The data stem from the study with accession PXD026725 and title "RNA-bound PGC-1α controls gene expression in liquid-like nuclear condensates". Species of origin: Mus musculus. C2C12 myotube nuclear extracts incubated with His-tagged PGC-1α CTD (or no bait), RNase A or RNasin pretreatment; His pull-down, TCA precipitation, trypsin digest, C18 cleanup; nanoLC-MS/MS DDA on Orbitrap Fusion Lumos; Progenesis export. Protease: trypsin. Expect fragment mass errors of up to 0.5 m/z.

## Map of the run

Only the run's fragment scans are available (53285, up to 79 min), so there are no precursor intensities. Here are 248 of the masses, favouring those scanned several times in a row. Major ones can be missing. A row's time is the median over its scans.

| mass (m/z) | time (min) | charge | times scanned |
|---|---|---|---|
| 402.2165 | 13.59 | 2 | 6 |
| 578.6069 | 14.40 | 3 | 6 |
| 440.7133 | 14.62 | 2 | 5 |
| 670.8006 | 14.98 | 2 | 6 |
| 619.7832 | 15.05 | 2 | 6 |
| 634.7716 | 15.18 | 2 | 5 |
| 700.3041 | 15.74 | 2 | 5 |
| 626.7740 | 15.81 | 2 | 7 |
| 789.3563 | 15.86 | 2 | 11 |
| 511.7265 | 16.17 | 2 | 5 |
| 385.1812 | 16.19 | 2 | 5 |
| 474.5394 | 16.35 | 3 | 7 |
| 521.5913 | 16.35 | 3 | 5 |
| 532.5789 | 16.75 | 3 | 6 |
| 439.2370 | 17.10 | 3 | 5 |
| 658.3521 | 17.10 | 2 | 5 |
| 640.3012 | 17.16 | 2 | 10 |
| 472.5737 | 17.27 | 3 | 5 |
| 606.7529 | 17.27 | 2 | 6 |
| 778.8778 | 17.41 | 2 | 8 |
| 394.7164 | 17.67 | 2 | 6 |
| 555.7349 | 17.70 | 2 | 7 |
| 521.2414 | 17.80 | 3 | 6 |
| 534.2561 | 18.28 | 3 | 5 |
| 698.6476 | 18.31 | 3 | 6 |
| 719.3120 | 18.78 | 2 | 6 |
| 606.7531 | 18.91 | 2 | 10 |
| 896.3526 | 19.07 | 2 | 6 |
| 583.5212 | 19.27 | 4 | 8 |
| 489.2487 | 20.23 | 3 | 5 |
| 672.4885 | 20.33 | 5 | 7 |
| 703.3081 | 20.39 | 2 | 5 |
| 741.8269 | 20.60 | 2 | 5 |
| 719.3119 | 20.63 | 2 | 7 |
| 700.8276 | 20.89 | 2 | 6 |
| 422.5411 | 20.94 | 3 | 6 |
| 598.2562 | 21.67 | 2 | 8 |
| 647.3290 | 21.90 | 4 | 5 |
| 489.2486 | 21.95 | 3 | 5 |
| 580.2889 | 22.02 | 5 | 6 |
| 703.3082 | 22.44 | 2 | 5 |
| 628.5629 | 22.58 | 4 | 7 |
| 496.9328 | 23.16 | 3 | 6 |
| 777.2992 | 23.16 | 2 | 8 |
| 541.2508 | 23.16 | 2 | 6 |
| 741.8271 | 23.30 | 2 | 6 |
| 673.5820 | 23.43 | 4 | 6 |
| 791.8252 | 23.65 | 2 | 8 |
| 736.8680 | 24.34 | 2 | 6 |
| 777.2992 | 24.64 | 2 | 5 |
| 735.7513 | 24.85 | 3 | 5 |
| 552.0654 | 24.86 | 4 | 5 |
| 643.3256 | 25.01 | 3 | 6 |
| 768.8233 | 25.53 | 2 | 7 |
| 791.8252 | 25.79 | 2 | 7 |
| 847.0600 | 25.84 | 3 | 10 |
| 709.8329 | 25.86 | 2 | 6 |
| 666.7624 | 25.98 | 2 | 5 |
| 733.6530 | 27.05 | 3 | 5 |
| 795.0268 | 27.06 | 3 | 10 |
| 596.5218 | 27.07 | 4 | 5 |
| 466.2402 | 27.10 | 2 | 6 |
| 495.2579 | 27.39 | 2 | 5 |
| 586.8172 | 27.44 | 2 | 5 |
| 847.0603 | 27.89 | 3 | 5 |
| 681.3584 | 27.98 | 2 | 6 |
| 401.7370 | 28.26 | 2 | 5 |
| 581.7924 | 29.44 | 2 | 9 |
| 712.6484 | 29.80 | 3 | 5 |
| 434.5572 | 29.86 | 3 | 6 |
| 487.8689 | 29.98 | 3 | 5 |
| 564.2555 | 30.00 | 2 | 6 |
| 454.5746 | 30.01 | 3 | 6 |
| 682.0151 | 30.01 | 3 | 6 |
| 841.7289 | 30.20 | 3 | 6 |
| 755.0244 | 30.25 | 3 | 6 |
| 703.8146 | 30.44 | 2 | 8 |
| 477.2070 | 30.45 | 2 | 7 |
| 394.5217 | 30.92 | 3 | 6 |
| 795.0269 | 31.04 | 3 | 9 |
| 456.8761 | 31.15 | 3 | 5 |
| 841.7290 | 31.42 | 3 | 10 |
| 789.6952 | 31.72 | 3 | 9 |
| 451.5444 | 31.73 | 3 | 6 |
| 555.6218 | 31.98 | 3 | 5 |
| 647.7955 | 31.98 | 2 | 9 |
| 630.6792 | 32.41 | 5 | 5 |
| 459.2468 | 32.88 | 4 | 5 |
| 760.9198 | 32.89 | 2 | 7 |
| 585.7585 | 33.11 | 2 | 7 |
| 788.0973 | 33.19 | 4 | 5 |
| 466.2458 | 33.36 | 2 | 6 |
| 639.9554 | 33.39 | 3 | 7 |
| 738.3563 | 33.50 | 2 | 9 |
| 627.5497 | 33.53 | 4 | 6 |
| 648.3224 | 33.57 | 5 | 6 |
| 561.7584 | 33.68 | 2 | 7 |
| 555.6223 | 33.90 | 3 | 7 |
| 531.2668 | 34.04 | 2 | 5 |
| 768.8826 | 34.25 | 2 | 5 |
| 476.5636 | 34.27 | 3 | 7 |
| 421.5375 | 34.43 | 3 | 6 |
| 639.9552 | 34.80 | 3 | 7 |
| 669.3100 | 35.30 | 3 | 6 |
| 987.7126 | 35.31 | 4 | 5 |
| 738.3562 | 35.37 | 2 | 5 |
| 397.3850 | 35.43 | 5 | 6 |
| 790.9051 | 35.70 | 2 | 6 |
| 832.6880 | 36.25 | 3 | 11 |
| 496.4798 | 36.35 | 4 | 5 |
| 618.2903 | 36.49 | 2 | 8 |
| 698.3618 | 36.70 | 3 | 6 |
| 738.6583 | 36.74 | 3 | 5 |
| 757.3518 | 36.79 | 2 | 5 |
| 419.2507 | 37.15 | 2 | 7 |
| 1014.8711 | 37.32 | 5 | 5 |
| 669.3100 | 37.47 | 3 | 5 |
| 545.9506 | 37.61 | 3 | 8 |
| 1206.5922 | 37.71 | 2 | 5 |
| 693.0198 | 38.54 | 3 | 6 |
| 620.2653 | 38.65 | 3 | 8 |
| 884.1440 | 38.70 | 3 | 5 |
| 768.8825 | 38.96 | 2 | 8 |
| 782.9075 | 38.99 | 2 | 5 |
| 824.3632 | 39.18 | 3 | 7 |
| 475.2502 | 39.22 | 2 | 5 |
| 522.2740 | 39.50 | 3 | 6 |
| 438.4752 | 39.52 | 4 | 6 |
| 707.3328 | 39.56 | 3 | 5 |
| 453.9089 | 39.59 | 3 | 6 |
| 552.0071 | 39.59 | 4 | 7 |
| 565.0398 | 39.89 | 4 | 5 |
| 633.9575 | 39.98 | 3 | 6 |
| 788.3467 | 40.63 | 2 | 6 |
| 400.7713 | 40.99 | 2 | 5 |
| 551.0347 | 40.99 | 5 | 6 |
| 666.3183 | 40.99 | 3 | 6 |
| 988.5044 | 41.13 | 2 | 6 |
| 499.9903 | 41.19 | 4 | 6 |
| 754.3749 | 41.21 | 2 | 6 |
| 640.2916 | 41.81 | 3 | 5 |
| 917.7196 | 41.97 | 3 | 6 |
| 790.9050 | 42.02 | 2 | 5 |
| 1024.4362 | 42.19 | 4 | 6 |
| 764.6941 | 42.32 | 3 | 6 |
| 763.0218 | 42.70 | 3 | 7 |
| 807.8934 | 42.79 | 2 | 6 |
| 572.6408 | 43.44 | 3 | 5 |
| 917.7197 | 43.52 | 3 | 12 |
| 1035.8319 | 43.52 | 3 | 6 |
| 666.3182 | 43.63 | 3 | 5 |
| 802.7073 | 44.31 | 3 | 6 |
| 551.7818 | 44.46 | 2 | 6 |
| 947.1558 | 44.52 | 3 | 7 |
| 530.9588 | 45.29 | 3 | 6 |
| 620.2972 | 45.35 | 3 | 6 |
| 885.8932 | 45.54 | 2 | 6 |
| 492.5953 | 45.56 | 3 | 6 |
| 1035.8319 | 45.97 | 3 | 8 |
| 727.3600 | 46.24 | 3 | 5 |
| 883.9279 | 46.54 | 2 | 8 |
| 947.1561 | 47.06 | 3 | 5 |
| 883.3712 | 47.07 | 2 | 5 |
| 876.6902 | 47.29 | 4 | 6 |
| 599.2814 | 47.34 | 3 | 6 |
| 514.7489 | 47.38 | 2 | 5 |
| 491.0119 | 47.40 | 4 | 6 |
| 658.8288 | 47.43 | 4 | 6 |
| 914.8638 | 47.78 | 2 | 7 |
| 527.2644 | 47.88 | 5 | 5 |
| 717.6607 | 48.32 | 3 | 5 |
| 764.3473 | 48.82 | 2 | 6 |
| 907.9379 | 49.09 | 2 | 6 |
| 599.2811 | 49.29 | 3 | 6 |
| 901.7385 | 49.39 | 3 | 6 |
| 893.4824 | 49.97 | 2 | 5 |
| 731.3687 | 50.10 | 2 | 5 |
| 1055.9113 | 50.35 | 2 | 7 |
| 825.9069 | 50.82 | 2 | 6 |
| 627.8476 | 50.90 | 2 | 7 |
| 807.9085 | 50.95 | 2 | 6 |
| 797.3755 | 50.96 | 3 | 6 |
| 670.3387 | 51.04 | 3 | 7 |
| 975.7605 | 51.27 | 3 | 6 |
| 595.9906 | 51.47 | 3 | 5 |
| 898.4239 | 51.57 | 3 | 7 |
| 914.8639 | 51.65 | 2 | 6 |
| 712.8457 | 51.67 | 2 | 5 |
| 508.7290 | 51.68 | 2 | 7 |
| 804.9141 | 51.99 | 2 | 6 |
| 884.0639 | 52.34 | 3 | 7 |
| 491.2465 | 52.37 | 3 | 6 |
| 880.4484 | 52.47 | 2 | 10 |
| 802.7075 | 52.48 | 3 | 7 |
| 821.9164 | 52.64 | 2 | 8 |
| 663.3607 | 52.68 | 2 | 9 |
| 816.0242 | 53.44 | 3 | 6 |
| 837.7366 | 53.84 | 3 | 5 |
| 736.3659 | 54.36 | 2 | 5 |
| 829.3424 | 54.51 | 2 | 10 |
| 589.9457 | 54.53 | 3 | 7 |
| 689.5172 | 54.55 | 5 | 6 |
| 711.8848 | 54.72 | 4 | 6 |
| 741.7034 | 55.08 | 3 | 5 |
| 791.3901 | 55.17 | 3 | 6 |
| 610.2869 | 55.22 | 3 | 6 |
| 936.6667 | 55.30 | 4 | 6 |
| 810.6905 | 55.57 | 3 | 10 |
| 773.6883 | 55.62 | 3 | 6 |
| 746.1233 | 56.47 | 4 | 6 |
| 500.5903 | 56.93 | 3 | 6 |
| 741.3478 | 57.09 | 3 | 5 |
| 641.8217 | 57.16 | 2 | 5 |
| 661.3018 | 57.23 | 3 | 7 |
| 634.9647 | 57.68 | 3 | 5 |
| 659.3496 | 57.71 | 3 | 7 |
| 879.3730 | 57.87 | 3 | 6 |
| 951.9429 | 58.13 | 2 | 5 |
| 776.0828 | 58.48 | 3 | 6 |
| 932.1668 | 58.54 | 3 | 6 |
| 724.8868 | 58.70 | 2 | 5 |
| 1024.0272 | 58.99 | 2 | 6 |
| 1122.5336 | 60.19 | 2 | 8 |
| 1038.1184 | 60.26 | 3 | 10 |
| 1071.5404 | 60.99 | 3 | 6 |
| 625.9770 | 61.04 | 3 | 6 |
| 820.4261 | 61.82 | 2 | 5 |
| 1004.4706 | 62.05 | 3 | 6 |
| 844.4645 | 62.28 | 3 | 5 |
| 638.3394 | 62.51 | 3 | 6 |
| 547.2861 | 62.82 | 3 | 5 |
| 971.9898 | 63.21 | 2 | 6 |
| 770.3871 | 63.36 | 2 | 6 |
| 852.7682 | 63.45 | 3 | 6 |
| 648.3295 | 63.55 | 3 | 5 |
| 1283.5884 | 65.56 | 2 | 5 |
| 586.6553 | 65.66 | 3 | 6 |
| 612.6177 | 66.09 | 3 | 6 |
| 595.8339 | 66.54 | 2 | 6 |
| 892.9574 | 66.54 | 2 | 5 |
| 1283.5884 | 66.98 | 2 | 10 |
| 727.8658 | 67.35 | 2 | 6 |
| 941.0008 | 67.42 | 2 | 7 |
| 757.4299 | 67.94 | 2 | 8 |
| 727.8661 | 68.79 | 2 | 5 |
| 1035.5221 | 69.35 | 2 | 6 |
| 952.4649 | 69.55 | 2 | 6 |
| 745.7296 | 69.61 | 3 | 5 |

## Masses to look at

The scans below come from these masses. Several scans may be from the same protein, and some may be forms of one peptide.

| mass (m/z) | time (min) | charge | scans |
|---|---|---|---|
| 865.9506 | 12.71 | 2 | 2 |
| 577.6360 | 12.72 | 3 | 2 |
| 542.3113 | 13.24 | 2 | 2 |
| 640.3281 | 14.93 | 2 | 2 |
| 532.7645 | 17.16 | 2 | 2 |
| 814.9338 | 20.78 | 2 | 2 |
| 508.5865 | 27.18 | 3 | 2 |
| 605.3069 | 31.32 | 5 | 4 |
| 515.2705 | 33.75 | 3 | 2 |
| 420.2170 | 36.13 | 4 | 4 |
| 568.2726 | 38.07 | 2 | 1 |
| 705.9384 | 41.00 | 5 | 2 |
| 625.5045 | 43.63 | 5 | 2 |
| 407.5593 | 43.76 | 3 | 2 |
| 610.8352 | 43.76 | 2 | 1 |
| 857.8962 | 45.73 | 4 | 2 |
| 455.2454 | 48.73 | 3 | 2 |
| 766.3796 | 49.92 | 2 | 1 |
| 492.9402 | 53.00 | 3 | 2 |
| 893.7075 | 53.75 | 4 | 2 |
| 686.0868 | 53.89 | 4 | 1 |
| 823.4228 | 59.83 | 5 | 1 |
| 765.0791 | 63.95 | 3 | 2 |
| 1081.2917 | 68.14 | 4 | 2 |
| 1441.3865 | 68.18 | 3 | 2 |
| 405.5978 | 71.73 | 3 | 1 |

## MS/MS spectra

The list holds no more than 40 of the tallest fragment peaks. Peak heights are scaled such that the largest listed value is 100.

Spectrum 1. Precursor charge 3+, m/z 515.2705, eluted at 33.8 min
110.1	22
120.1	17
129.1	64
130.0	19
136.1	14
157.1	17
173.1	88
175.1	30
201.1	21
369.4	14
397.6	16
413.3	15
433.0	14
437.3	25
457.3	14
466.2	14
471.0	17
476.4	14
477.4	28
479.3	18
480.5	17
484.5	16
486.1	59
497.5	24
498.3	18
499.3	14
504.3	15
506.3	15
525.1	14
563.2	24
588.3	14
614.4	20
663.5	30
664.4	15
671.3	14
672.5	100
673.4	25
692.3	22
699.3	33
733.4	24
Peak assignments:
| m/z | ion |
|---|---|
| 175.1 | y1 |
| 437.3 | y8^2 |
| 486.1 | y9^2 |
| 672.5 | y13^2 |
| 201.1 | b2 |
| 671.3 | b7 |
| 173.1 | a2 |
| 120.1 | Imm-F |
Top hit: TVGTNTPPSPGFGRR (good, 90%)

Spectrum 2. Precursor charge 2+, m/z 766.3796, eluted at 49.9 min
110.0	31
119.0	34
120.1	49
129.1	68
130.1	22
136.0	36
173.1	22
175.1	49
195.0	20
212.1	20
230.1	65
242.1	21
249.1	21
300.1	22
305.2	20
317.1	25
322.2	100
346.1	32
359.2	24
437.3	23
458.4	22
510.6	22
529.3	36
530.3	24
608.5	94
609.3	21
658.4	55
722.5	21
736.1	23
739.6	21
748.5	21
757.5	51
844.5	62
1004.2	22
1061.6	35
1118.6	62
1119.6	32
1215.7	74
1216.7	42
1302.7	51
Peak assignments:
| m/z | ion |
|---|---|
| 175.1 | y1 |
| 359.2 | y3 |
| 458.4 | y4 |
| 529.3 | y5 |
| 658.4 | y6 |
| 844.5 | y8 |
| 1061.6 | y10 |
| 1118.6 | y11 |
| 1215.7 | y12 |
| 608.5 | y12^2 |
| 1302.7 | y13 |
| 230.1 | b2 |
| 317.1 | b3 |
| 212.1 | b2-H2O |
| 300.1 | b3-NH3 |
| 1119.6 | y11 iso1 |
| 1216.7 | y12 iso1 |
Top hit: TQSPGGC[Carbamidomethyl]SVEAVLAR (firm, 99%)

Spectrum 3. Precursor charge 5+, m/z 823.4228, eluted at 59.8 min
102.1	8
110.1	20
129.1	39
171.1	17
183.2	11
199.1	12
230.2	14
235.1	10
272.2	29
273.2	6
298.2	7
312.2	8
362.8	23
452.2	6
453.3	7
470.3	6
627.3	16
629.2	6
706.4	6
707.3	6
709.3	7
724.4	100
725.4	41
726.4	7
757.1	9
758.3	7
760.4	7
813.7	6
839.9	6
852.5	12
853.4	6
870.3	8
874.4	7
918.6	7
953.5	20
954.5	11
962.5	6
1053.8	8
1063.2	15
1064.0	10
Peak assignments:
| m/z | ion |
|---|---|
| 272.2 | y2 |
| 627.3 | y5 |
| 724.4 | y6 |
| 362.8 | y6^2 |
| 852.5 | y7 |
| 953.5 | y8 |
| 1063.2 | y19^2 |
| 709.3 | y19^3 |
| 199.1 | b2 |
| 312.2 | b3 |
| 470.3 | b5 |
| 757.1 | b15^2 |
| 813.7 | b16^2 |
| 706.4 | y6-H2O |
| 707.3 | y6-NH3 |
| 452.2 | b5-H2O |
| 171.1 | a2 |
| 110.1 | Imm-H |
| 725.4 | y6 iso1 |
| 853.4 | y7 iso1 |
| 954.5 | y8 iso1 |
Top hit: TPLSALGLKPHNPADILLHPTGEEDEGEEVTKPPEEPR (good, 90%)

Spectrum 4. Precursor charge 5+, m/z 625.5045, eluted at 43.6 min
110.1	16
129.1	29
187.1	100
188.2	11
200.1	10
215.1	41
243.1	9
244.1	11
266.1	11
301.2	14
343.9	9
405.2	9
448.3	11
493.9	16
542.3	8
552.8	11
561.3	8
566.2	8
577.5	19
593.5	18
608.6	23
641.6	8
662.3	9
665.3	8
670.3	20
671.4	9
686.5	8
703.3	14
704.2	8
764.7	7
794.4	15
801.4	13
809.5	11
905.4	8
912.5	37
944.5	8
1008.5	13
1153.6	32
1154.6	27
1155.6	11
Peak assignments:
| m/z | ion |
|---|---|
| 244.1 | y2 |
| 301.2 | y3 |
| 448.3 | y4 |
| 561.3 | y5 |
| 662.3 | y6 |
| 1153.6 | y10 |
| 577.5 | y10^2 |
| 641.6 | y11^2 |
| 608.6 | y15^3 |
| 670.3 | y17^3 |
| 1008.5 | y27^3 |
| 215.1 | b2 |
| 129.1 | y1-H2O |
| 187.1 | a2 |
| 110.1 | Imm-H |
| 1154.6 | y10 iso1 |
Top hit: TLTPGGHAEHDGKPFC[Carbamidomethyl]HKPC[Carbamidomethyl]YATLFGPK (good, 90%)

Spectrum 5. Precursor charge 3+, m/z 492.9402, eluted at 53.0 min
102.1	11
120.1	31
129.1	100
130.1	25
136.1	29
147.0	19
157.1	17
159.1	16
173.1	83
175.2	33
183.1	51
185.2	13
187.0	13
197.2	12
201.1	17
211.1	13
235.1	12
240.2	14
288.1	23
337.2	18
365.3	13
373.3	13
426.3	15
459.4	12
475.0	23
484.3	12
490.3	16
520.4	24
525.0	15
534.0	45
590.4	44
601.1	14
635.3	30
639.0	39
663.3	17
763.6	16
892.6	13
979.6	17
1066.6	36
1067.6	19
Peak assignments:
| m/z | ion |
|---|---|
| 175.2 | y1 |
| 373.3 | y3 |
| 520.4 | y4 |
| 635.3 | y5 |
| 763.6 | y6 |
| 892.6 | y7 |
| 979.6 | y8 |
| 490.3 | y8^2 |
| 1066.6 | y9 |
| 534.0 | y9^2 |
| 590.4 | y10^2 |
| 639.0 | y11^2 |
| 426.3 | y11^3 |
| 201.1 | b2 |
| 157.1 | y1-H2O |
| 525.0 | y9-H2O^2 |
| 183.1 | b2-H2O |
| 173.1 | a2 |
| 120.1 | Imm-F |
| 1067.6 | y9 iso1 |
Top hit: SLPLSSEKDFVVR (firm, 99%)

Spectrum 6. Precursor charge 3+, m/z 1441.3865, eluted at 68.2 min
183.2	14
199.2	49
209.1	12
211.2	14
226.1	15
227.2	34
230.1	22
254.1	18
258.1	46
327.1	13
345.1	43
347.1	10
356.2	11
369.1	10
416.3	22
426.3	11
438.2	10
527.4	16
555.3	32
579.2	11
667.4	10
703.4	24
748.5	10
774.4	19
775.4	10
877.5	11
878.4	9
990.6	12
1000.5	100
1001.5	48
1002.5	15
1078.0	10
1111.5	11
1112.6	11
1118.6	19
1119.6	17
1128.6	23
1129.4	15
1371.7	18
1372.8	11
Peak assignments:
| m/z | ion |
|---|---|
| 345.1 | y3 |
| 416.3 | y4 |
| 703.4 | y7 |
| 774.4 | y8 |
| 1000.5 | y10 |
| 1128.6 | y11 |
| 1371.7 | y13 |
| 227.2 | b2 |
| 356.2 | b3 |
| 527.4 | y5-H2O |
| 1111.5 | y11-NH3 |
| 199.2 | a2 |
| 209.1 | b2-H2O or y4^2 |
| 775.4 | y8 iso1 |
| 1001.5 | y10 iso1 |
| 1372.8 | y13 iso1 |
Top hit: LLEPC[Carbamidomethyl]SPIPILTDAHELQPQAEGIQEAGWQPEAGTEALGR (tentative, 60%)

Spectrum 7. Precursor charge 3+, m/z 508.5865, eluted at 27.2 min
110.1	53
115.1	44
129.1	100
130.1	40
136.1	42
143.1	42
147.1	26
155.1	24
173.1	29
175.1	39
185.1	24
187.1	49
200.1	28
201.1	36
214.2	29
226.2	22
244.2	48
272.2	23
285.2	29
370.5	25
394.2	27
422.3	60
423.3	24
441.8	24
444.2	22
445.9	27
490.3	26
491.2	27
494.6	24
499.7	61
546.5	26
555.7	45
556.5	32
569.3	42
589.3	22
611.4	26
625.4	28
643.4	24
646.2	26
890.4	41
Peak assignments:
| m/z | ion |
|---|---|
| 175.1 | y1 |
| 272.2 | y2 |
| 187.1 | y3^2 |
| 625.4 | y5 |
| 555.7 | y10^2 |
| 143.1 | b2 |
| 214.2 | b3 |
| 285.2 | b4 |
| 394.2 | b9^2 |
| 611.4 | y11-H2O^2 |
| 115.1 | a2 |
| 110.1 | Imm-H |
Top hit: AAAAEPSTSLHDTPR (firm, 99%)

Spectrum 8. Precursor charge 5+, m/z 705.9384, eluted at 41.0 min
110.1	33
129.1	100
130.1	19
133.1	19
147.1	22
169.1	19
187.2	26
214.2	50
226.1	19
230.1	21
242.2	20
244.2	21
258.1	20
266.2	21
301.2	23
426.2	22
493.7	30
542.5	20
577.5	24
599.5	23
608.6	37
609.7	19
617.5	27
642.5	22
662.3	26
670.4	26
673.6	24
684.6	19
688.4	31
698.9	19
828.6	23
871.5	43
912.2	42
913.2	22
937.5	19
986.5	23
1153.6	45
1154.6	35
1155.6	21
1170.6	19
Against scan 4, the neutral mass is about 402.17 Da heavier. Shared peaks include that scan's y2, y3, y6, y10, y10^2, y15^3 and y17^3. Shifted by that mass: that scan's b2 to 617.5 (b5 here).
Peak assignments:
| m/z | ion |
|---|---|
| 147.1 | y1 |
| 244.2 | y2 |
| 301.2 | y3 |
| 662.3 | y6 |
| 1153.6 | y10 |
| 577.5 | y10^2 |
| 912.2 | y15^2 |
| 608.6 | y15^3 |
| 670.4 | y17^3 |
| 617.5 | b5 |
| 129.1 | y1-H2O |
| 226.1 | y2-H2O |
| 258.1 | b2-NH3 |
| 599.5 | b5-H2O |
| 133.1 | a1 |
| 110.1 | Imm-H |
| 1154.6 | y10 iso1 |
Top hit: C[Carbamidomethyl]NKTLTPGGHAEHDGKPFC[Carbamidomethyl]HKPC[Carbamidomethyl]YATLFGPK (good, 90%)

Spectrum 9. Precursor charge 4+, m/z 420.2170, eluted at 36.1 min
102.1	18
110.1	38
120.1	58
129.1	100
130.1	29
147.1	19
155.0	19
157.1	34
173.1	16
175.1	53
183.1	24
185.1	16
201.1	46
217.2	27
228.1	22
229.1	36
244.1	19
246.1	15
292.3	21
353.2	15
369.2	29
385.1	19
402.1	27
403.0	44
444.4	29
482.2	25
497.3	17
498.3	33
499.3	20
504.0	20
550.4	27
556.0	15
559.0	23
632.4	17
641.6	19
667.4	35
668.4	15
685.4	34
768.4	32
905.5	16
Peak assignments:
| m/z | ion |
|---|---|
| 175.1 | y1 |
| 369.2 | y3 |
| 185.1 | y3^2 |
| 482.2 | y4 |
| 667.4 | y6 |
| 768.4 | y7 |
| 385.1 | y7^2 |
| 905.5 | y8 |
| 504.0 | y9^2 |
| 641.6 | y11^2 |
| 229.1 | b2 |
| 157.1 | y1-H2O |
| 444.4 | y8-H2O^2 |
| 559.0 | y10-H2O^2 |
| 632.4 | y11-H2O^2 |
| 497.3 | b9-H2O^2 |
| 201.1 | a2 |
| 110.1 | Imm-H |
| 120.1 | Imm-F |
| 668.4 | y6 iso1 |
Top hit: VEAPFQTHTGQLGHR (firm, 99%)

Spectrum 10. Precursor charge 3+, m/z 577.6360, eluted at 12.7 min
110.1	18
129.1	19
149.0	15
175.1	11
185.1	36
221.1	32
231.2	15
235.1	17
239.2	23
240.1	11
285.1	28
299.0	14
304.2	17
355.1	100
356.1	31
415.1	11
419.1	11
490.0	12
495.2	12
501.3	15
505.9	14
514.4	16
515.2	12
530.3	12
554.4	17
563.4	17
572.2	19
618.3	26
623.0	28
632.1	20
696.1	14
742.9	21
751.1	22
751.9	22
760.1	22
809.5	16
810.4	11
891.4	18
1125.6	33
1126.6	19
Peak assignments:
| m/z | ion |
|---|---|
| 175.1 | y1 |
| 304.2 | y2 |
| 618.3 | y5 |
| 891.4 | y8 |
| 1125.6 | y10 |
| 563.4 | y10^2 |
| 632.1 | y11^2 |
| 696.1 | y12^2 |
| 760.1 | y13^2 |
| 809.5 | y14^2 |
| 235.1 | b4^2 |
| 505.9 | y9-H2O^2 |
| 554.4 | y10-H2O^2 |
| 623.0 | y11-H2O^2 |
| 751.1 | y13-H2O^2 |
| 185.1 | a2 |
| 110.1 | Imm-H |
| 1126.6 | y10 iso1 |
Top hit: IVQKHPHTGDGKEER (firm, 99%)

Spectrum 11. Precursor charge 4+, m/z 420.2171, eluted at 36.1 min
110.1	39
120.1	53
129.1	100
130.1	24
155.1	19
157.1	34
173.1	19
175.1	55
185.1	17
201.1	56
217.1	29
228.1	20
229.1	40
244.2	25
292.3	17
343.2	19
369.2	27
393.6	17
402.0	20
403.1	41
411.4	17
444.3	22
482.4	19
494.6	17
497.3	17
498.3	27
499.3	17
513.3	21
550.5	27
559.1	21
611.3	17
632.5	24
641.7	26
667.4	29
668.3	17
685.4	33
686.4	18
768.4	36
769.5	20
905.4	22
Same precursor as scan 9 and at about the same time. Shared peaks include that scan's y1, y3, y3^2, y4, y6, y7, y8 and y11^2.
Peak assignments:
| m/z | ion |
|---|---|
| 175.1 | y1 |
| 369.2 | y3 |
| 185.1 | y3^2 |
| 482.4 | y4 |
| 667.4 | y6 |
| 768.4 | y7 |
| 905.4 | y8 |
| 641.7 | y11^2 |
| 229.1 | b2 |
| 157.1 | y1-H2O |
| 444.3 | y8-H2O^2 |
| 632.5 | y11-H2O^2 |
| 497.3 | b9-H2O^2 |
| 201.1 | a2 |
| 110.1 | Imm-H |
| 120.1 | Imm-F |
| 668.3 | y6 iso1 |
| 769.5 | y7 iso1 |
Top hit: VEAPFQTHTGQLGHR (firm, 99%)

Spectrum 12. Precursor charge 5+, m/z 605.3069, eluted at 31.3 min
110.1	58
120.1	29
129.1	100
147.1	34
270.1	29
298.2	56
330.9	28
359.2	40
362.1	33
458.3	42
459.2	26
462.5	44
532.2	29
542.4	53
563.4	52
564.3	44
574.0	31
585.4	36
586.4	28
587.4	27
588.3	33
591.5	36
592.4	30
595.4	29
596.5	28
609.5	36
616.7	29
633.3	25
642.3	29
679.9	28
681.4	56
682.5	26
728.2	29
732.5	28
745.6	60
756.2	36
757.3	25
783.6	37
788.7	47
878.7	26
Peak assignments:
| m/z | ion |
|---|---|
| 359.2 | y3 |
| 458.3 | y4 |
| 595.4 | y5 |
| 298.2 | y5^2 |
| 681.4 | y12^2 |
| 745.6 | y13^2 |
| 609.5 | y16^3 |
| 732.5 | y20^3 |
| 756.2 | y21^3 |
| 788.7 | y22^3 |
| 563.4 | b5 |
| 330.9 | b6^2 |
| 642.3 | b6-H2O or y17^3 |
| 110.1 | Imm-H |
| 120.1 | Imm-F |
Top hit: GDKDFPPAAAQVAHQKPHASMDKHVSPR (firm, 99%)

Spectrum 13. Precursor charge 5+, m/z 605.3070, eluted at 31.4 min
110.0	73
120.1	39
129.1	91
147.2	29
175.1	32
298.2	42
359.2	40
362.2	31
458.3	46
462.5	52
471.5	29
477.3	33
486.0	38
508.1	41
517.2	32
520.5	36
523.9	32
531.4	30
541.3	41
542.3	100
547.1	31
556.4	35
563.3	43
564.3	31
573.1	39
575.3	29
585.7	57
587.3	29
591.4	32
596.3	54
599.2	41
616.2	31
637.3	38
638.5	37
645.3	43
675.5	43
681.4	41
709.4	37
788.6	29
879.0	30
Same precursor as scan 12 and at about the same time. The peaks in common include scan 12's b5, y3, y4 and y22^3.
Peak assignments:
| m/z | ion |
|---|---|
| 175.1 | y1 |
| 359.2 | y3 |
| 458.3 | y4 |
| 788.6 | y22^3 |
| 563.3 | b5 |
| 587.3 | b17^3 |
| 110.0 | Imm-H |
| 120.1 | Imm-F |
Top hit: GDKDFPPAAAQVAHQKPHASMDKHVSPR (good, 90%)

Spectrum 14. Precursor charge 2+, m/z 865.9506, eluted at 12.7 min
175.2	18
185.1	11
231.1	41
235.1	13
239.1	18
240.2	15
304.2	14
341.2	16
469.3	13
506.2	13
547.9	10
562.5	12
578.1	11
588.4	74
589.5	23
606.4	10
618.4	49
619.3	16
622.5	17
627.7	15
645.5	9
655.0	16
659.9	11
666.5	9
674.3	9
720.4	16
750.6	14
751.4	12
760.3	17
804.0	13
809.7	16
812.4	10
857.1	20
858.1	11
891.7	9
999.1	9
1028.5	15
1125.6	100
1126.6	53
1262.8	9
Same neutral mass as scan 10, in a different charge state and at about the same time. Shared peaks include scan 10's y1, y2, y5, y10 and y14^2.
Peak assignments:
| m/z | ion |
|---|---|
| 175.2 | y1 |
| 304.2 | y2 |
| 618.4 | y5 |
| 1028.5 | y9 |
| 1125.6 | y10 |
| 809.7 | y14^2 |
| 341.2 | b3 |
| 469.3 | b4 |
| 606.4 | b5 |
| 588.4 | b5-H2O |
| 185.1 | a2 |
| 857.1 | p-H2O^2 |
| 589.5 | b5-H2O iso1 |
| 619.3 | y5 iso1 |
| 1126.6 | y10 iso1 |
Top hit: IVQKHPHTGDGKEER (firm, 99%)

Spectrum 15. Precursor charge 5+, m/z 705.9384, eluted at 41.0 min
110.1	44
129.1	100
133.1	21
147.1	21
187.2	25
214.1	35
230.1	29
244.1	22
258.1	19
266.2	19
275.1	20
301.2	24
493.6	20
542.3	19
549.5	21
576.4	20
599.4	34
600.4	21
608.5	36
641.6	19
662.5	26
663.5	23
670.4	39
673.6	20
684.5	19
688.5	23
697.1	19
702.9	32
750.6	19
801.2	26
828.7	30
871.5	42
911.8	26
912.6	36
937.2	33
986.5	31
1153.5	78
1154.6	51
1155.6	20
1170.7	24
Same precursor as scan 8 and at about the same time. Shared peaks include scan 8's y1, y2, y3, y6, y10, y15^2, y15^3 and y17^3.
Peak assignments:
| m/z | ion |
|---|---|
| 147.1 | y1 |
| 244.1 | y2 |
| 301.2 | y3 |
| 662.5 | y6 |
| 1153.5 | y10 |
| 641.6 | y11^2 |
| 911.8 | y15^2 |
| 608.5 | y15^3 |
| 670.4 | y17^3 |
| 937.2 | y25^3 |
| 275.1 | b2 |
| 129.1 | y1-H2O |
| 258.1 | b2-NH3 |
| 599.4 | b5-H2O |
| 133.1 | a1 |
| 110.1 | Imm-H |
| 1154.6 | y10 iso1 |
Top hit: C[Carbamidomethyl]NKTLTPGGHAEHDGKPFC[Carbamidomethyl]HKPC[Carbamidomethyl]YATLFGPK (good, 90%)

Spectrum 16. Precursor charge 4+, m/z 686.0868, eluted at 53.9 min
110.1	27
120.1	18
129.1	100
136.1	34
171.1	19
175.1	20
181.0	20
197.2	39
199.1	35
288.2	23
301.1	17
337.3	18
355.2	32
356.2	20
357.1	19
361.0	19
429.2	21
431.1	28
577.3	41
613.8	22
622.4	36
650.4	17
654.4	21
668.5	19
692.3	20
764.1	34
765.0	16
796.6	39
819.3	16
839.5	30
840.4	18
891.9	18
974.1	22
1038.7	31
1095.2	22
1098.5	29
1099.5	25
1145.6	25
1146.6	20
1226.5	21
Peak assignments:
| m/z | ion |
|---|---|
| 175.1 | y1 |
| 288.2 | y2 |
| 577.3 | y4 |
| 692.3 | y5 |
| 839.5 | y6 |
| 1098.5 | y9 |
| 1226.5 | y10 |
| 613.8 | y10^2 |
| 764.1 | y12^2 |
| 974.1 | y15^2 |
| 1038.7 | y16^2 |
| 1095.2 | y17^2 |
| 1145.6 | y18^2 |
| 796.6 | y19^3 |
| 355.2 | b3 |
| 337.3 | b3-H2O |
| 110.1 | Imm-H |
| 120.1 | Imm-F |
| 136.1 | Imm-Y |
| 840.4 | y6 iso1 |
| 1099.5 | y9 iso1 |
Top hit: KIIPTLEEYQHYKGSDFDC[Carbamidomethyl]ELR (firm, 99%)

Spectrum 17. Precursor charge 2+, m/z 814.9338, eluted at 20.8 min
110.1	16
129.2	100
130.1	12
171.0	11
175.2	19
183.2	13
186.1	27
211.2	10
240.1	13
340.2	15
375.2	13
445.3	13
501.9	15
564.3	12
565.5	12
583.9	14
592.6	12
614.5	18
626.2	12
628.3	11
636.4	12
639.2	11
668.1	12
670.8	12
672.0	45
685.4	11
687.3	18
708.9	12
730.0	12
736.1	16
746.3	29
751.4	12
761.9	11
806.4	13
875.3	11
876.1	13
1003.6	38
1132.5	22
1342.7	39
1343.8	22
Peak assignments:
| m/z | ion |
|---|---|
| 175.2 | y1 |
| 375.2 | y3 |
| 746.3 | y6 |
| 875.3 | y7 |
| 1003.6 | y8 |
| 1132.5 | y9 |
| 1342.7 | y11 |
| 672.0 | y11^2 |
| 736.1 | y12^2 |
| 614.5 | y10-H2O^2 or y5-H2O |
| 1343.8 | y11 iso1 |
Top hit: TGKPLEKENQESLR (firm, 99%)

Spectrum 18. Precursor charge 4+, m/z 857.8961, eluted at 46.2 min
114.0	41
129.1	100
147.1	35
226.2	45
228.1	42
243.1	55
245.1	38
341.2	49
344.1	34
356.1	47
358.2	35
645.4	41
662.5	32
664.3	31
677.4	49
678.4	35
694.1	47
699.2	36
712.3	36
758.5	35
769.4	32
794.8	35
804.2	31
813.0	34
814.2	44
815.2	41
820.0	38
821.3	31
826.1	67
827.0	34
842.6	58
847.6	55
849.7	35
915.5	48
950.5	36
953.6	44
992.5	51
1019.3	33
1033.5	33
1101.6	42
Peak assignments: -
Top hit: no confident match

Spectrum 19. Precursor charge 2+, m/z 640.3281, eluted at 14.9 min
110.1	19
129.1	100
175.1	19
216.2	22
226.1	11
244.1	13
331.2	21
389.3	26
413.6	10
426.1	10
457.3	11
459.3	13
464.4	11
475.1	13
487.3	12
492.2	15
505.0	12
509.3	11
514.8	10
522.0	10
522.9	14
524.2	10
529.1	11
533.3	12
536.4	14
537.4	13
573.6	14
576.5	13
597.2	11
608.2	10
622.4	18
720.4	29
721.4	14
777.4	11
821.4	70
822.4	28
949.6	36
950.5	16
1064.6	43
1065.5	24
Peak assignments:
| m/z | ion |
|---|---|
| 175.1 | y1 |
| 389.3 | y3 |
| 720.4 | y6 |
| 821.4 | y7 |
| 949.6 | y8 |
| 1064.6 | y9 |
| 216.2 | b2 |
| 331.2 | b3 |
| 459.3 | b4 |
| 487.3 | y4-NH3 |
| 721.4 | y6 iso1 |
| 822.4 | y7 iso1 |
| 950.5 | y8 iso1 |
| 1065.5 | y9 iso1 |
Top hit: SKDKTSEDTIR (firm, 99%)

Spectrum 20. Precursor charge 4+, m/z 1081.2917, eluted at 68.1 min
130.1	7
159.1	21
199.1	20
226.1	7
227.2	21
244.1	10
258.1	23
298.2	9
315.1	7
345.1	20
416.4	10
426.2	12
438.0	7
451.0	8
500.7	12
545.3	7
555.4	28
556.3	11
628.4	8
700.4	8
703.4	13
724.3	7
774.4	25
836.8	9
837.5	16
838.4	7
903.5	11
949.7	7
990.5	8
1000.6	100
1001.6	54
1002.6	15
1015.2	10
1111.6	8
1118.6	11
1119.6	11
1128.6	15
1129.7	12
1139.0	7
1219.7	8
Peak assignments:
| m/z | ion |
|---|---|
| 345.1 | y3 |
| 416.4 | y4 |
| 545.3 | y5 |
| 703.4 | y7 |
| 774.4 | y8 |
| 903.5 | y9 |
| 1000.6 | y10 |
| 500.7 | y10^2 |
| 1128.6 | y11 |
| 227.2 | b2 |
| 700.4 | b6 |
| 628.4 | y6-H2O |
| 1111.6 | y11-NH3 |
| 199.1 | a2 |
| 159.1 | Imm-W |
| 1001.6 | y10 iso1 |
| 1129.7 | y11 iso1 |
Top hit: LLEPC[Carbamidomethyl]SPIPILTDAHELQPQAEGIQEAGWQPEAGTEALGR (good, 90%)

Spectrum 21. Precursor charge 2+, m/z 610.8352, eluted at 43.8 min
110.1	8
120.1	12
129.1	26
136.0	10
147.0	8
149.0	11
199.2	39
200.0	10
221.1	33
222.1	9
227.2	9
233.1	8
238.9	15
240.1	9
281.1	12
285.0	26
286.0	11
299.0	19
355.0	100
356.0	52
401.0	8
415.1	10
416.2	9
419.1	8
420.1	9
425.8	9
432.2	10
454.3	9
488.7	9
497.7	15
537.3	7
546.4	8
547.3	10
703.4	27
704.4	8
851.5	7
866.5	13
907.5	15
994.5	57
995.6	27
Peak assignments:
| m/z | ion |
|---|---|
| 147.0 | y1 |
| 432.2 | y3 |
| 547.3 | y4 |
| 703.4 | y6 |
| 425.8 | y7^2 |
| 907.5 | y8 |
| 454.3 | y8^2 |
| 994.5 | y9 |
| 227.2 | b2 |
| 129.1 | y1-H2O |
| 199.2 | a2 |
| 120.1 | Imm-F |
| 704.4 | y6 iso1 |
| 995.6 | y9 iso1 |
Top hit: LLSGFGVDREK (firm, 99%)

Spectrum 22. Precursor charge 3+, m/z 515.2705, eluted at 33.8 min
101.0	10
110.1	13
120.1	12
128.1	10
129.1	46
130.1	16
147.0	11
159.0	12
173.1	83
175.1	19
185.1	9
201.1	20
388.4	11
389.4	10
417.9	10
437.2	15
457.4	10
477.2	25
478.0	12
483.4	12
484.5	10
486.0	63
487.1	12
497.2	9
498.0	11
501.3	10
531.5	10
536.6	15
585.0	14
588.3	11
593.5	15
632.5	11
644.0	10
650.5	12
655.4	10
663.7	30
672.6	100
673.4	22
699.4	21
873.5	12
Same precursor as scan 1 and at about the same time. The peaks in common include that scan's b2, y1, y8^2, y9^2 and y13^2.
Peak assignments:
| m/z | ion |
|---|---|
| 175.1 | y1 |
| 388.4 | y3 |
| 873.5 | y8 |
| 437.2 | y8^2 |
| 486.0 | y9^2 |
| 536.6 | y10^2 |
| 593.5 | y11^2 |
| 644.0 | y12^2 |
| 672.6 | y13^2 |
| 201.1 | b2 |
| 173.1 | a2 |
| 120.1 | Imm-F |
Top hit: TVGTNTPPSPGFGRR (firm, 99%)

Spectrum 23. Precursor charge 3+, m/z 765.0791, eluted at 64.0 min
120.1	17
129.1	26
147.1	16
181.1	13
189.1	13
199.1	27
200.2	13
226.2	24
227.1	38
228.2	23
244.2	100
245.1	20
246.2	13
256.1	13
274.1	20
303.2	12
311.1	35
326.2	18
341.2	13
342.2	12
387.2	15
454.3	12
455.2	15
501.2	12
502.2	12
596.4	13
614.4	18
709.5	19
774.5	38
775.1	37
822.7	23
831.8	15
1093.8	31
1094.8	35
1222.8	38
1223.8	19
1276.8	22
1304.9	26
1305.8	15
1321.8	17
Peak assignments:
| m/z | ion |
|---|---|
| 147.1 | y1 |
| 244.2 | y2 |
| 454.3 | y4 |
| 709.5 | y6 |
| 1093.8 | y10 |
| 1222.8 | y11 |
| 1321.8 | y12 |
| 774.5 | y14^2 |
| 831.8 | y15^2 |
| 274.1 | b3 |
| 129.1 | y1-H2O |
| 226.2 | y2-H2O |
| 227.1 | y2-NH3 |
| 199.1 | b2-H2O |
| 256.1 | b3-H2O |
| 387.2 | b4-H2O |
| 501.2 | b5-H2O |
| 502.2 | b5-NH3 |
| 614.4 | b6-H2O |
| 189.1 | a2 |
| 822.7 | y7 or y15-H2O^2 |
| 1223.8 | y11 iso1 |
Top hit: ESGMNLNPEVEGTLIRVPIPK (firm, 99%)

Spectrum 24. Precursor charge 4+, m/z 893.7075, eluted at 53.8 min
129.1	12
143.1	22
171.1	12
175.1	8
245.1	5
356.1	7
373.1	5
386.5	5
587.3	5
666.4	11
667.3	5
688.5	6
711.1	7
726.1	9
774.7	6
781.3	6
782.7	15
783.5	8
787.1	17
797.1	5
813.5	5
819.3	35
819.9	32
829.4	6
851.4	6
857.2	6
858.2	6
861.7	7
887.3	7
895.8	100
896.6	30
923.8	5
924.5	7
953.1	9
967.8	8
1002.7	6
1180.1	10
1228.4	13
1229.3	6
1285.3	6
Peak assignments:
| m/z | ion |
|---|---|
| 175.1 | y1 |
| 726.1 | y12^2 |
| 782.7 | y13^2 |
| 895.8 | y15^2 |
| 953.1 | y16^2 |
| 1002.7 | y17^2 |
| 1180.1 | y20^2 |
| 787.1 | y20^3 |
| 1228.4 | y21^2 |
| 819.3 | y21^3 |
| 1285.3 | y22^2 |
| 857.2 | y22^3 |
| 967.8 | y25^3 |
| 171.1 | b2 |
| 887.3 | b8-NH3 |
| 143.1 | a2 |
Top hit: AVEDEQMTVNPPEKVDPELPKPLRNDQEVVR (good, 90%)

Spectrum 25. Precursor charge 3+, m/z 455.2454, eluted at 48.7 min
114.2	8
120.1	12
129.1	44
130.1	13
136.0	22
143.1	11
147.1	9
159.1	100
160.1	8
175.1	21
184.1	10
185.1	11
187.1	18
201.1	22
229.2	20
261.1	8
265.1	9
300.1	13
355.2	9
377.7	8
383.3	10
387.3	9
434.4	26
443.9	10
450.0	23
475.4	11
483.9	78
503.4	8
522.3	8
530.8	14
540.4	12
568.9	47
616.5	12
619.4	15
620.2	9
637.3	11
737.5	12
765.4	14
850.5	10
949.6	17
Peak assignments:
| m/z | ion |
|---|---|
| 147.1 | y1 |
| 261.1 | y2 |
| 522.3 | y4 |
| 637.3 | y5 |
| 765.4 | y6 |
| 383.3 | y6^2 |
| 949.6 | y8 |
| 475.4 | y8^2 |
| 187.1 | b2 |
| 300.1 | b6^2 |
| 129.1 | y1-H2O |
| 619.4 | y5-H2O |
| 355.2 | b7-H2O^2 |
| 159.1 | a2 |
| 120.1 | Imm-F |
Top hit: SVVEALKDNFNK (firm, 99%)

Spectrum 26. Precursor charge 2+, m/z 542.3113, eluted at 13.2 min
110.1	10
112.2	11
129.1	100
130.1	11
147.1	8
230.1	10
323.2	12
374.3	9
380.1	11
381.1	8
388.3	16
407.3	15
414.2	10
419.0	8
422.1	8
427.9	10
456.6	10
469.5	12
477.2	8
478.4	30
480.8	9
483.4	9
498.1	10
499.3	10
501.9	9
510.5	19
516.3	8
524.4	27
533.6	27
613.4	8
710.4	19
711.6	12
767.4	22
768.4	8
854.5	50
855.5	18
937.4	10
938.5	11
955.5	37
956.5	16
Peak assignments:
| m/z | ion |
|---|---|
| 147.1 | y1 |
| 388.3 | y4 |
| 516.3 | y5 |
| 613.4 | y6 |
| 710.4 | y7 |
| 767.4 | y8 |
| 854.5 | y9 |
| 427.9 | y9^2 |
| 955.5 | y10 |
| 478.4 | y10^2 |
| 230.1 | b2 |
| 374.3 | b4 |
| 937.4 | b10 |
| 129.1 | y1-H2O |
| 938.5 | y10-NH3 |
| 469.5 | b10^2 or y10-H2O^2 |
| 711.6 | y7 iso1 |
| 768.4 | y8 iso1 |
| 855.5 | y9 iso1 |
| 956.5 | y10 iso1 |
Top hit: KTSGPPKGPSK (firm, 99%)

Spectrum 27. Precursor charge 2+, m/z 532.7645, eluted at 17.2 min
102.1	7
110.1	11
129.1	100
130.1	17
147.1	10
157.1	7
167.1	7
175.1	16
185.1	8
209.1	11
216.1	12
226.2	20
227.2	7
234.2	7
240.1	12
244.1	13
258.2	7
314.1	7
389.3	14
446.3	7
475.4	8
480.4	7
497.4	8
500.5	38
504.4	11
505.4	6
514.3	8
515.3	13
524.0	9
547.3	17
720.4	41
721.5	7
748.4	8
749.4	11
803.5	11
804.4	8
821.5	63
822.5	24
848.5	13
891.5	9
Relative to scan 19, the neutral mass is about 215.13 Da lighter. The peaks in common include that scan's y1, y3, y6 and y7. Shifted by that mass: that scan's b4 to 244.1 (b2 here).
Peak assignments:
| m/z | ion |
|---|---|
| 175.1 | y1 |
| 389.3 | y3 |
| 504.4 | y4 |
| 720.4 | y6 |
| 821.5 | y7 |
| 475.4 | y8^2 |
| 244.1 | b2 |
| 157.1 | y1-H2O |
| 803.5 | y7-H2O |
| 226.2 | b2-H2O |
| 216.1 | a2 |
| 524.0 | p-H2O^2 |
| 721.5 | y6 iso1 |
| 822.5 | y7 iso1 |
Top hit: DKTSEDTIR (firm, 99%)

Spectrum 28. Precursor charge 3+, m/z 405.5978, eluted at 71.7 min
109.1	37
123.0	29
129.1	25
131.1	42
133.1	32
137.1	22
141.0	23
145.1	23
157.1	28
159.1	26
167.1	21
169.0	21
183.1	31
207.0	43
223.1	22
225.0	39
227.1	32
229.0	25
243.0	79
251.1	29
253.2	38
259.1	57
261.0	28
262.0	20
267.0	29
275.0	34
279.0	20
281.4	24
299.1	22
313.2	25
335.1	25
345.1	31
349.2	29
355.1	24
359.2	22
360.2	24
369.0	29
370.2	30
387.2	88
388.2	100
Peak assignments: -
Top hit: none found

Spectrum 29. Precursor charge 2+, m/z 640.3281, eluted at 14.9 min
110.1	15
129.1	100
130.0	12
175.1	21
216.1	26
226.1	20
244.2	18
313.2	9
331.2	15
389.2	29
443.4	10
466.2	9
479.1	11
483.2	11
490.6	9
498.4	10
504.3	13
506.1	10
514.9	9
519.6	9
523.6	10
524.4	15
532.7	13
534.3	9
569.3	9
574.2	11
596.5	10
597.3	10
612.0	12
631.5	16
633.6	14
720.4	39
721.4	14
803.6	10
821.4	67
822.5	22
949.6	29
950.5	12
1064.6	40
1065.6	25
Same precursor as scan 19 and at about the same time. Recurring here: that scan's b2, b3, y1, y3, y6, y7, y8 and y9.
Peak assignments:
| m/z | ion |
|---|---|
| 175.1 | y1 |
| 389.2 | y3 |
| 504.3 | y4 |
| 720.4 | y6 |
| 821.4 | y7 |
| 949.6 | y8 |
| 1064.6 | y9 |
| 216.1 | b2 |
| 331.2 | b3 |
| 313.2 | b3-H2O |
| 631.5 | p-H2O^2 |
| 721.4 | y6 iso1 |
| 822.5 | y7 iso1 |
| 950.5 | y8 iso1 |
| 1065.6 | y9 iso1 |
Top hit: SKDKTSEDTIR (firm, 99%)

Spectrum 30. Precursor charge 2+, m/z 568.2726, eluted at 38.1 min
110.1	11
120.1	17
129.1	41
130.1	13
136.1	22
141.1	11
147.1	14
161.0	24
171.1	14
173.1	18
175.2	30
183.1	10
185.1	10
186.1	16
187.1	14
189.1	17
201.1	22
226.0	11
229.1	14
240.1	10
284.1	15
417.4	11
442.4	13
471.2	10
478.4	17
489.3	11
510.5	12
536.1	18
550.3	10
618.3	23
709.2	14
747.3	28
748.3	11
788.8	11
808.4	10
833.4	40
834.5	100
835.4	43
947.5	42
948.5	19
Peak assignments:
| m/z | ion |
|---|---|
| 175.2 | y1 |
| 489.3 | y3 |
| 618.3 | y4 |
| 747.3 | y5 |
| 834.5 | y6 |
| 947.5 | y7 |
| 189.1 | b2 |
| 471.2 | y3-H2O |
| 171.1 | b2-H2O |
| 284.1 | b3-H2O |
| 748.3 | y5 iso1 |
| 835.4 | y6 iso1 |
| 948.5 | y7 iso1 |
Top hit: TSLSEEQWR (firm, 99%)

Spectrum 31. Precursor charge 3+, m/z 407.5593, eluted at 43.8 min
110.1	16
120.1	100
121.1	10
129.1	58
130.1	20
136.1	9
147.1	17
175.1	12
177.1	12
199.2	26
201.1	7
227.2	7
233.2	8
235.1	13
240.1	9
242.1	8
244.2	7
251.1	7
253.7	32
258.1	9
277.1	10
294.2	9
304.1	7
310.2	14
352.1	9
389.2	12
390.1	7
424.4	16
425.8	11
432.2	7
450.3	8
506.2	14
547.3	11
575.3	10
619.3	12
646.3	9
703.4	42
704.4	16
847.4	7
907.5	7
Same neutral mass as scan 21, in a different charge state and at about the same time. Shared peaks include that scan's b2, y1, y3, y4, y6, y7^2 and y8.
Peak assignments:
| m/z | ion |
|---|---|
| 147.1 | y1 |
| 432.2 | y3 |
| 547.3 | y4 |
| 646.3 | y5 |
| 703.4 | y6 |
| 352.1 | y6^2 |
| 235.1 | y6^3 |
| 425.8 | y7^2 |
| 907.5 | y8 |
| 227.2 | b2 |
| 575.3 | b6 |
| 129.1 | y1-H2O |
| 258.1 | y2-H2O |
| 199.2 | a2 |
| 120.1 | Imm-F |
| 704.4 | y6 iso1 |
Top hit: LLSGFGVDREK (firm, 99%)

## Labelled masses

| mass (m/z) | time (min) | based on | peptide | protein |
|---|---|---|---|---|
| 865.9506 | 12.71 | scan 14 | IVQKHPHTGDGKEER | Dap |
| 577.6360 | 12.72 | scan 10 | IVQKHPHTGDGKEER | Dap |
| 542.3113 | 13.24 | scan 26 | KTSGPPKGPSK | Crip2 |
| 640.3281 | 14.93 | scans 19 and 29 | SKDKTSEDTIR | Mrrf |
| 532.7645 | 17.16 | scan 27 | DKTSEDTIR | Mrrf |
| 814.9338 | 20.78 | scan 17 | TGKPLEKENQESLR | Nes |
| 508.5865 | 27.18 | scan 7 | AAAAEPSTSLHDTPR | Mast4 |
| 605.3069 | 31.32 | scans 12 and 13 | GDKDFPPAAAQVAHQKPHASMDKHVSPR | Dap |
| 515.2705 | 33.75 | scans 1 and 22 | TVGTNTPPSPGFGRR | Tns1 |
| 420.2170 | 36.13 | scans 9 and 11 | VEAPFQTHTGQLGHR | Hexim2 |
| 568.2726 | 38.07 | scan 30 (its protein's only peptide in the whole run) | TSLSEEQWR | Hspg2 (rests on one peptide) |
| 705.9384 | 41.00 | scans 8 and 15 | C[Carbamidomethyl]NKTLTPGGHAEHDGKPFC[Carbamidomethyl]HKPC[Carbamidomethyl]YATLFGPK | Crip2 |
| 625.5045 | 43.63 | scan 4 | TLTPGGHAEHDGKPFC[Carbamidomethyl]HKPC[Carbamidomethyl]YATLFGPK | Crip2 |
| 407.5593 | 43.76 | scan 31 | LLSGFGVDREK | Tns1 |
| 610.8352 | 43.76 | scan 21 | LLSGFGVDREK | Tns1 |
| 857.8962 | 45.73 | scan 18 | no label | - |
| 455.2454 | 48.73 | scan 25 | SVVEALKDNFNK | Mrrf |
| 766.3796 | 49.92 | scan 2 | TQSPGGC[Carbamidomethyl]SVEAVLAR | Hexim2 |
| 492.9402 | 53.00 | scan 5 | SLPLSSEKDFVVR | Mast4 |
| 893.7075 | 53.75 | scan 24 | AVEDEQMTVNPPEKVDPELPKPLRNDQEVVR | Nes |
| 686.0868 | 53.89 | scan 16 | KIIPTLEEYQHYKGSDFDC[Carbamidomethyl]ELR | a variant or close relative of Hnrnpk |
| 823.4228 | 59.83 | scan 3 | TPLSALGLKPHNPADILLHPTGEEDEGEEVTKPPEEPR | a variant or close relative of Tns1 |
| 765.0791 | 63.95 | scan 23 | ESGMNLNPEVEGTLIRVPIPK | Mrrf |
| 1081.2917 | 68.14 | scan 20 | LLEPC[Carbamidomethyl]SPIPILTDAHELQPQAEGIQEAGWQPEAGTEALGR | Nes |
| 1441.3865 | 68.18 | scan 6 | LLEPC[Carbamidomethyl]SPIPILTDAHELQPQAEGIQEAGWQPEAGTEALGR (uncertain) | Nes, if the peptide is right |
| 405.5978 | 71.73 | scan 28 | no label | - |

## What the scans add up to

- Scans 1, 3, 21, 22 and 31: 3 peptides of Tensin-1 (Tns1, E9Q0S6) or of its close relatives.
- Scans 2, 9 and 11: 2 peptides of Protein HEXIM2 (Hexim2, Q3TVI4). These scans cover residues 73-87 and 294-308 of its 313 residues.
- Scans 4, 8, 15 and 26: 3 peptides of Cysteine-rich protein 2 (Crip2, Q9DCT8). These scans cover residues 35-65 and 102-112 of its 208 residues.
- Scans 5 and 7: 2 peptides of Microtubule-associated serine/threonine-protein kinase 4 (Mast4, Q811L6). These scans cover residues 2157-2171 and 2589-2601 of its 2618 residues.
- Scans 10, 12, 13 and 14: 2 peptides of Death-associated protein 1 (Dap, Q91XC8). These scans cover residues 26-40 and 66-93 of its 102 residues.
- Scans 17, 20 and 24: 3 peptides of Nestin (Nes, Q6P5H2). These scans cover residues 827-840, 1053-1083 and 1476-1515 of its 1864 residues. Scan 6 may belong here too.
- Scans 19, 23, 25, 27 and 29: 4 peptides of Ribosome-recycling factor, mitochondrial (Mrrf, Q9D6S7). These scans cover residues 94-105, 164-184 and 222-232 of its 262 residues.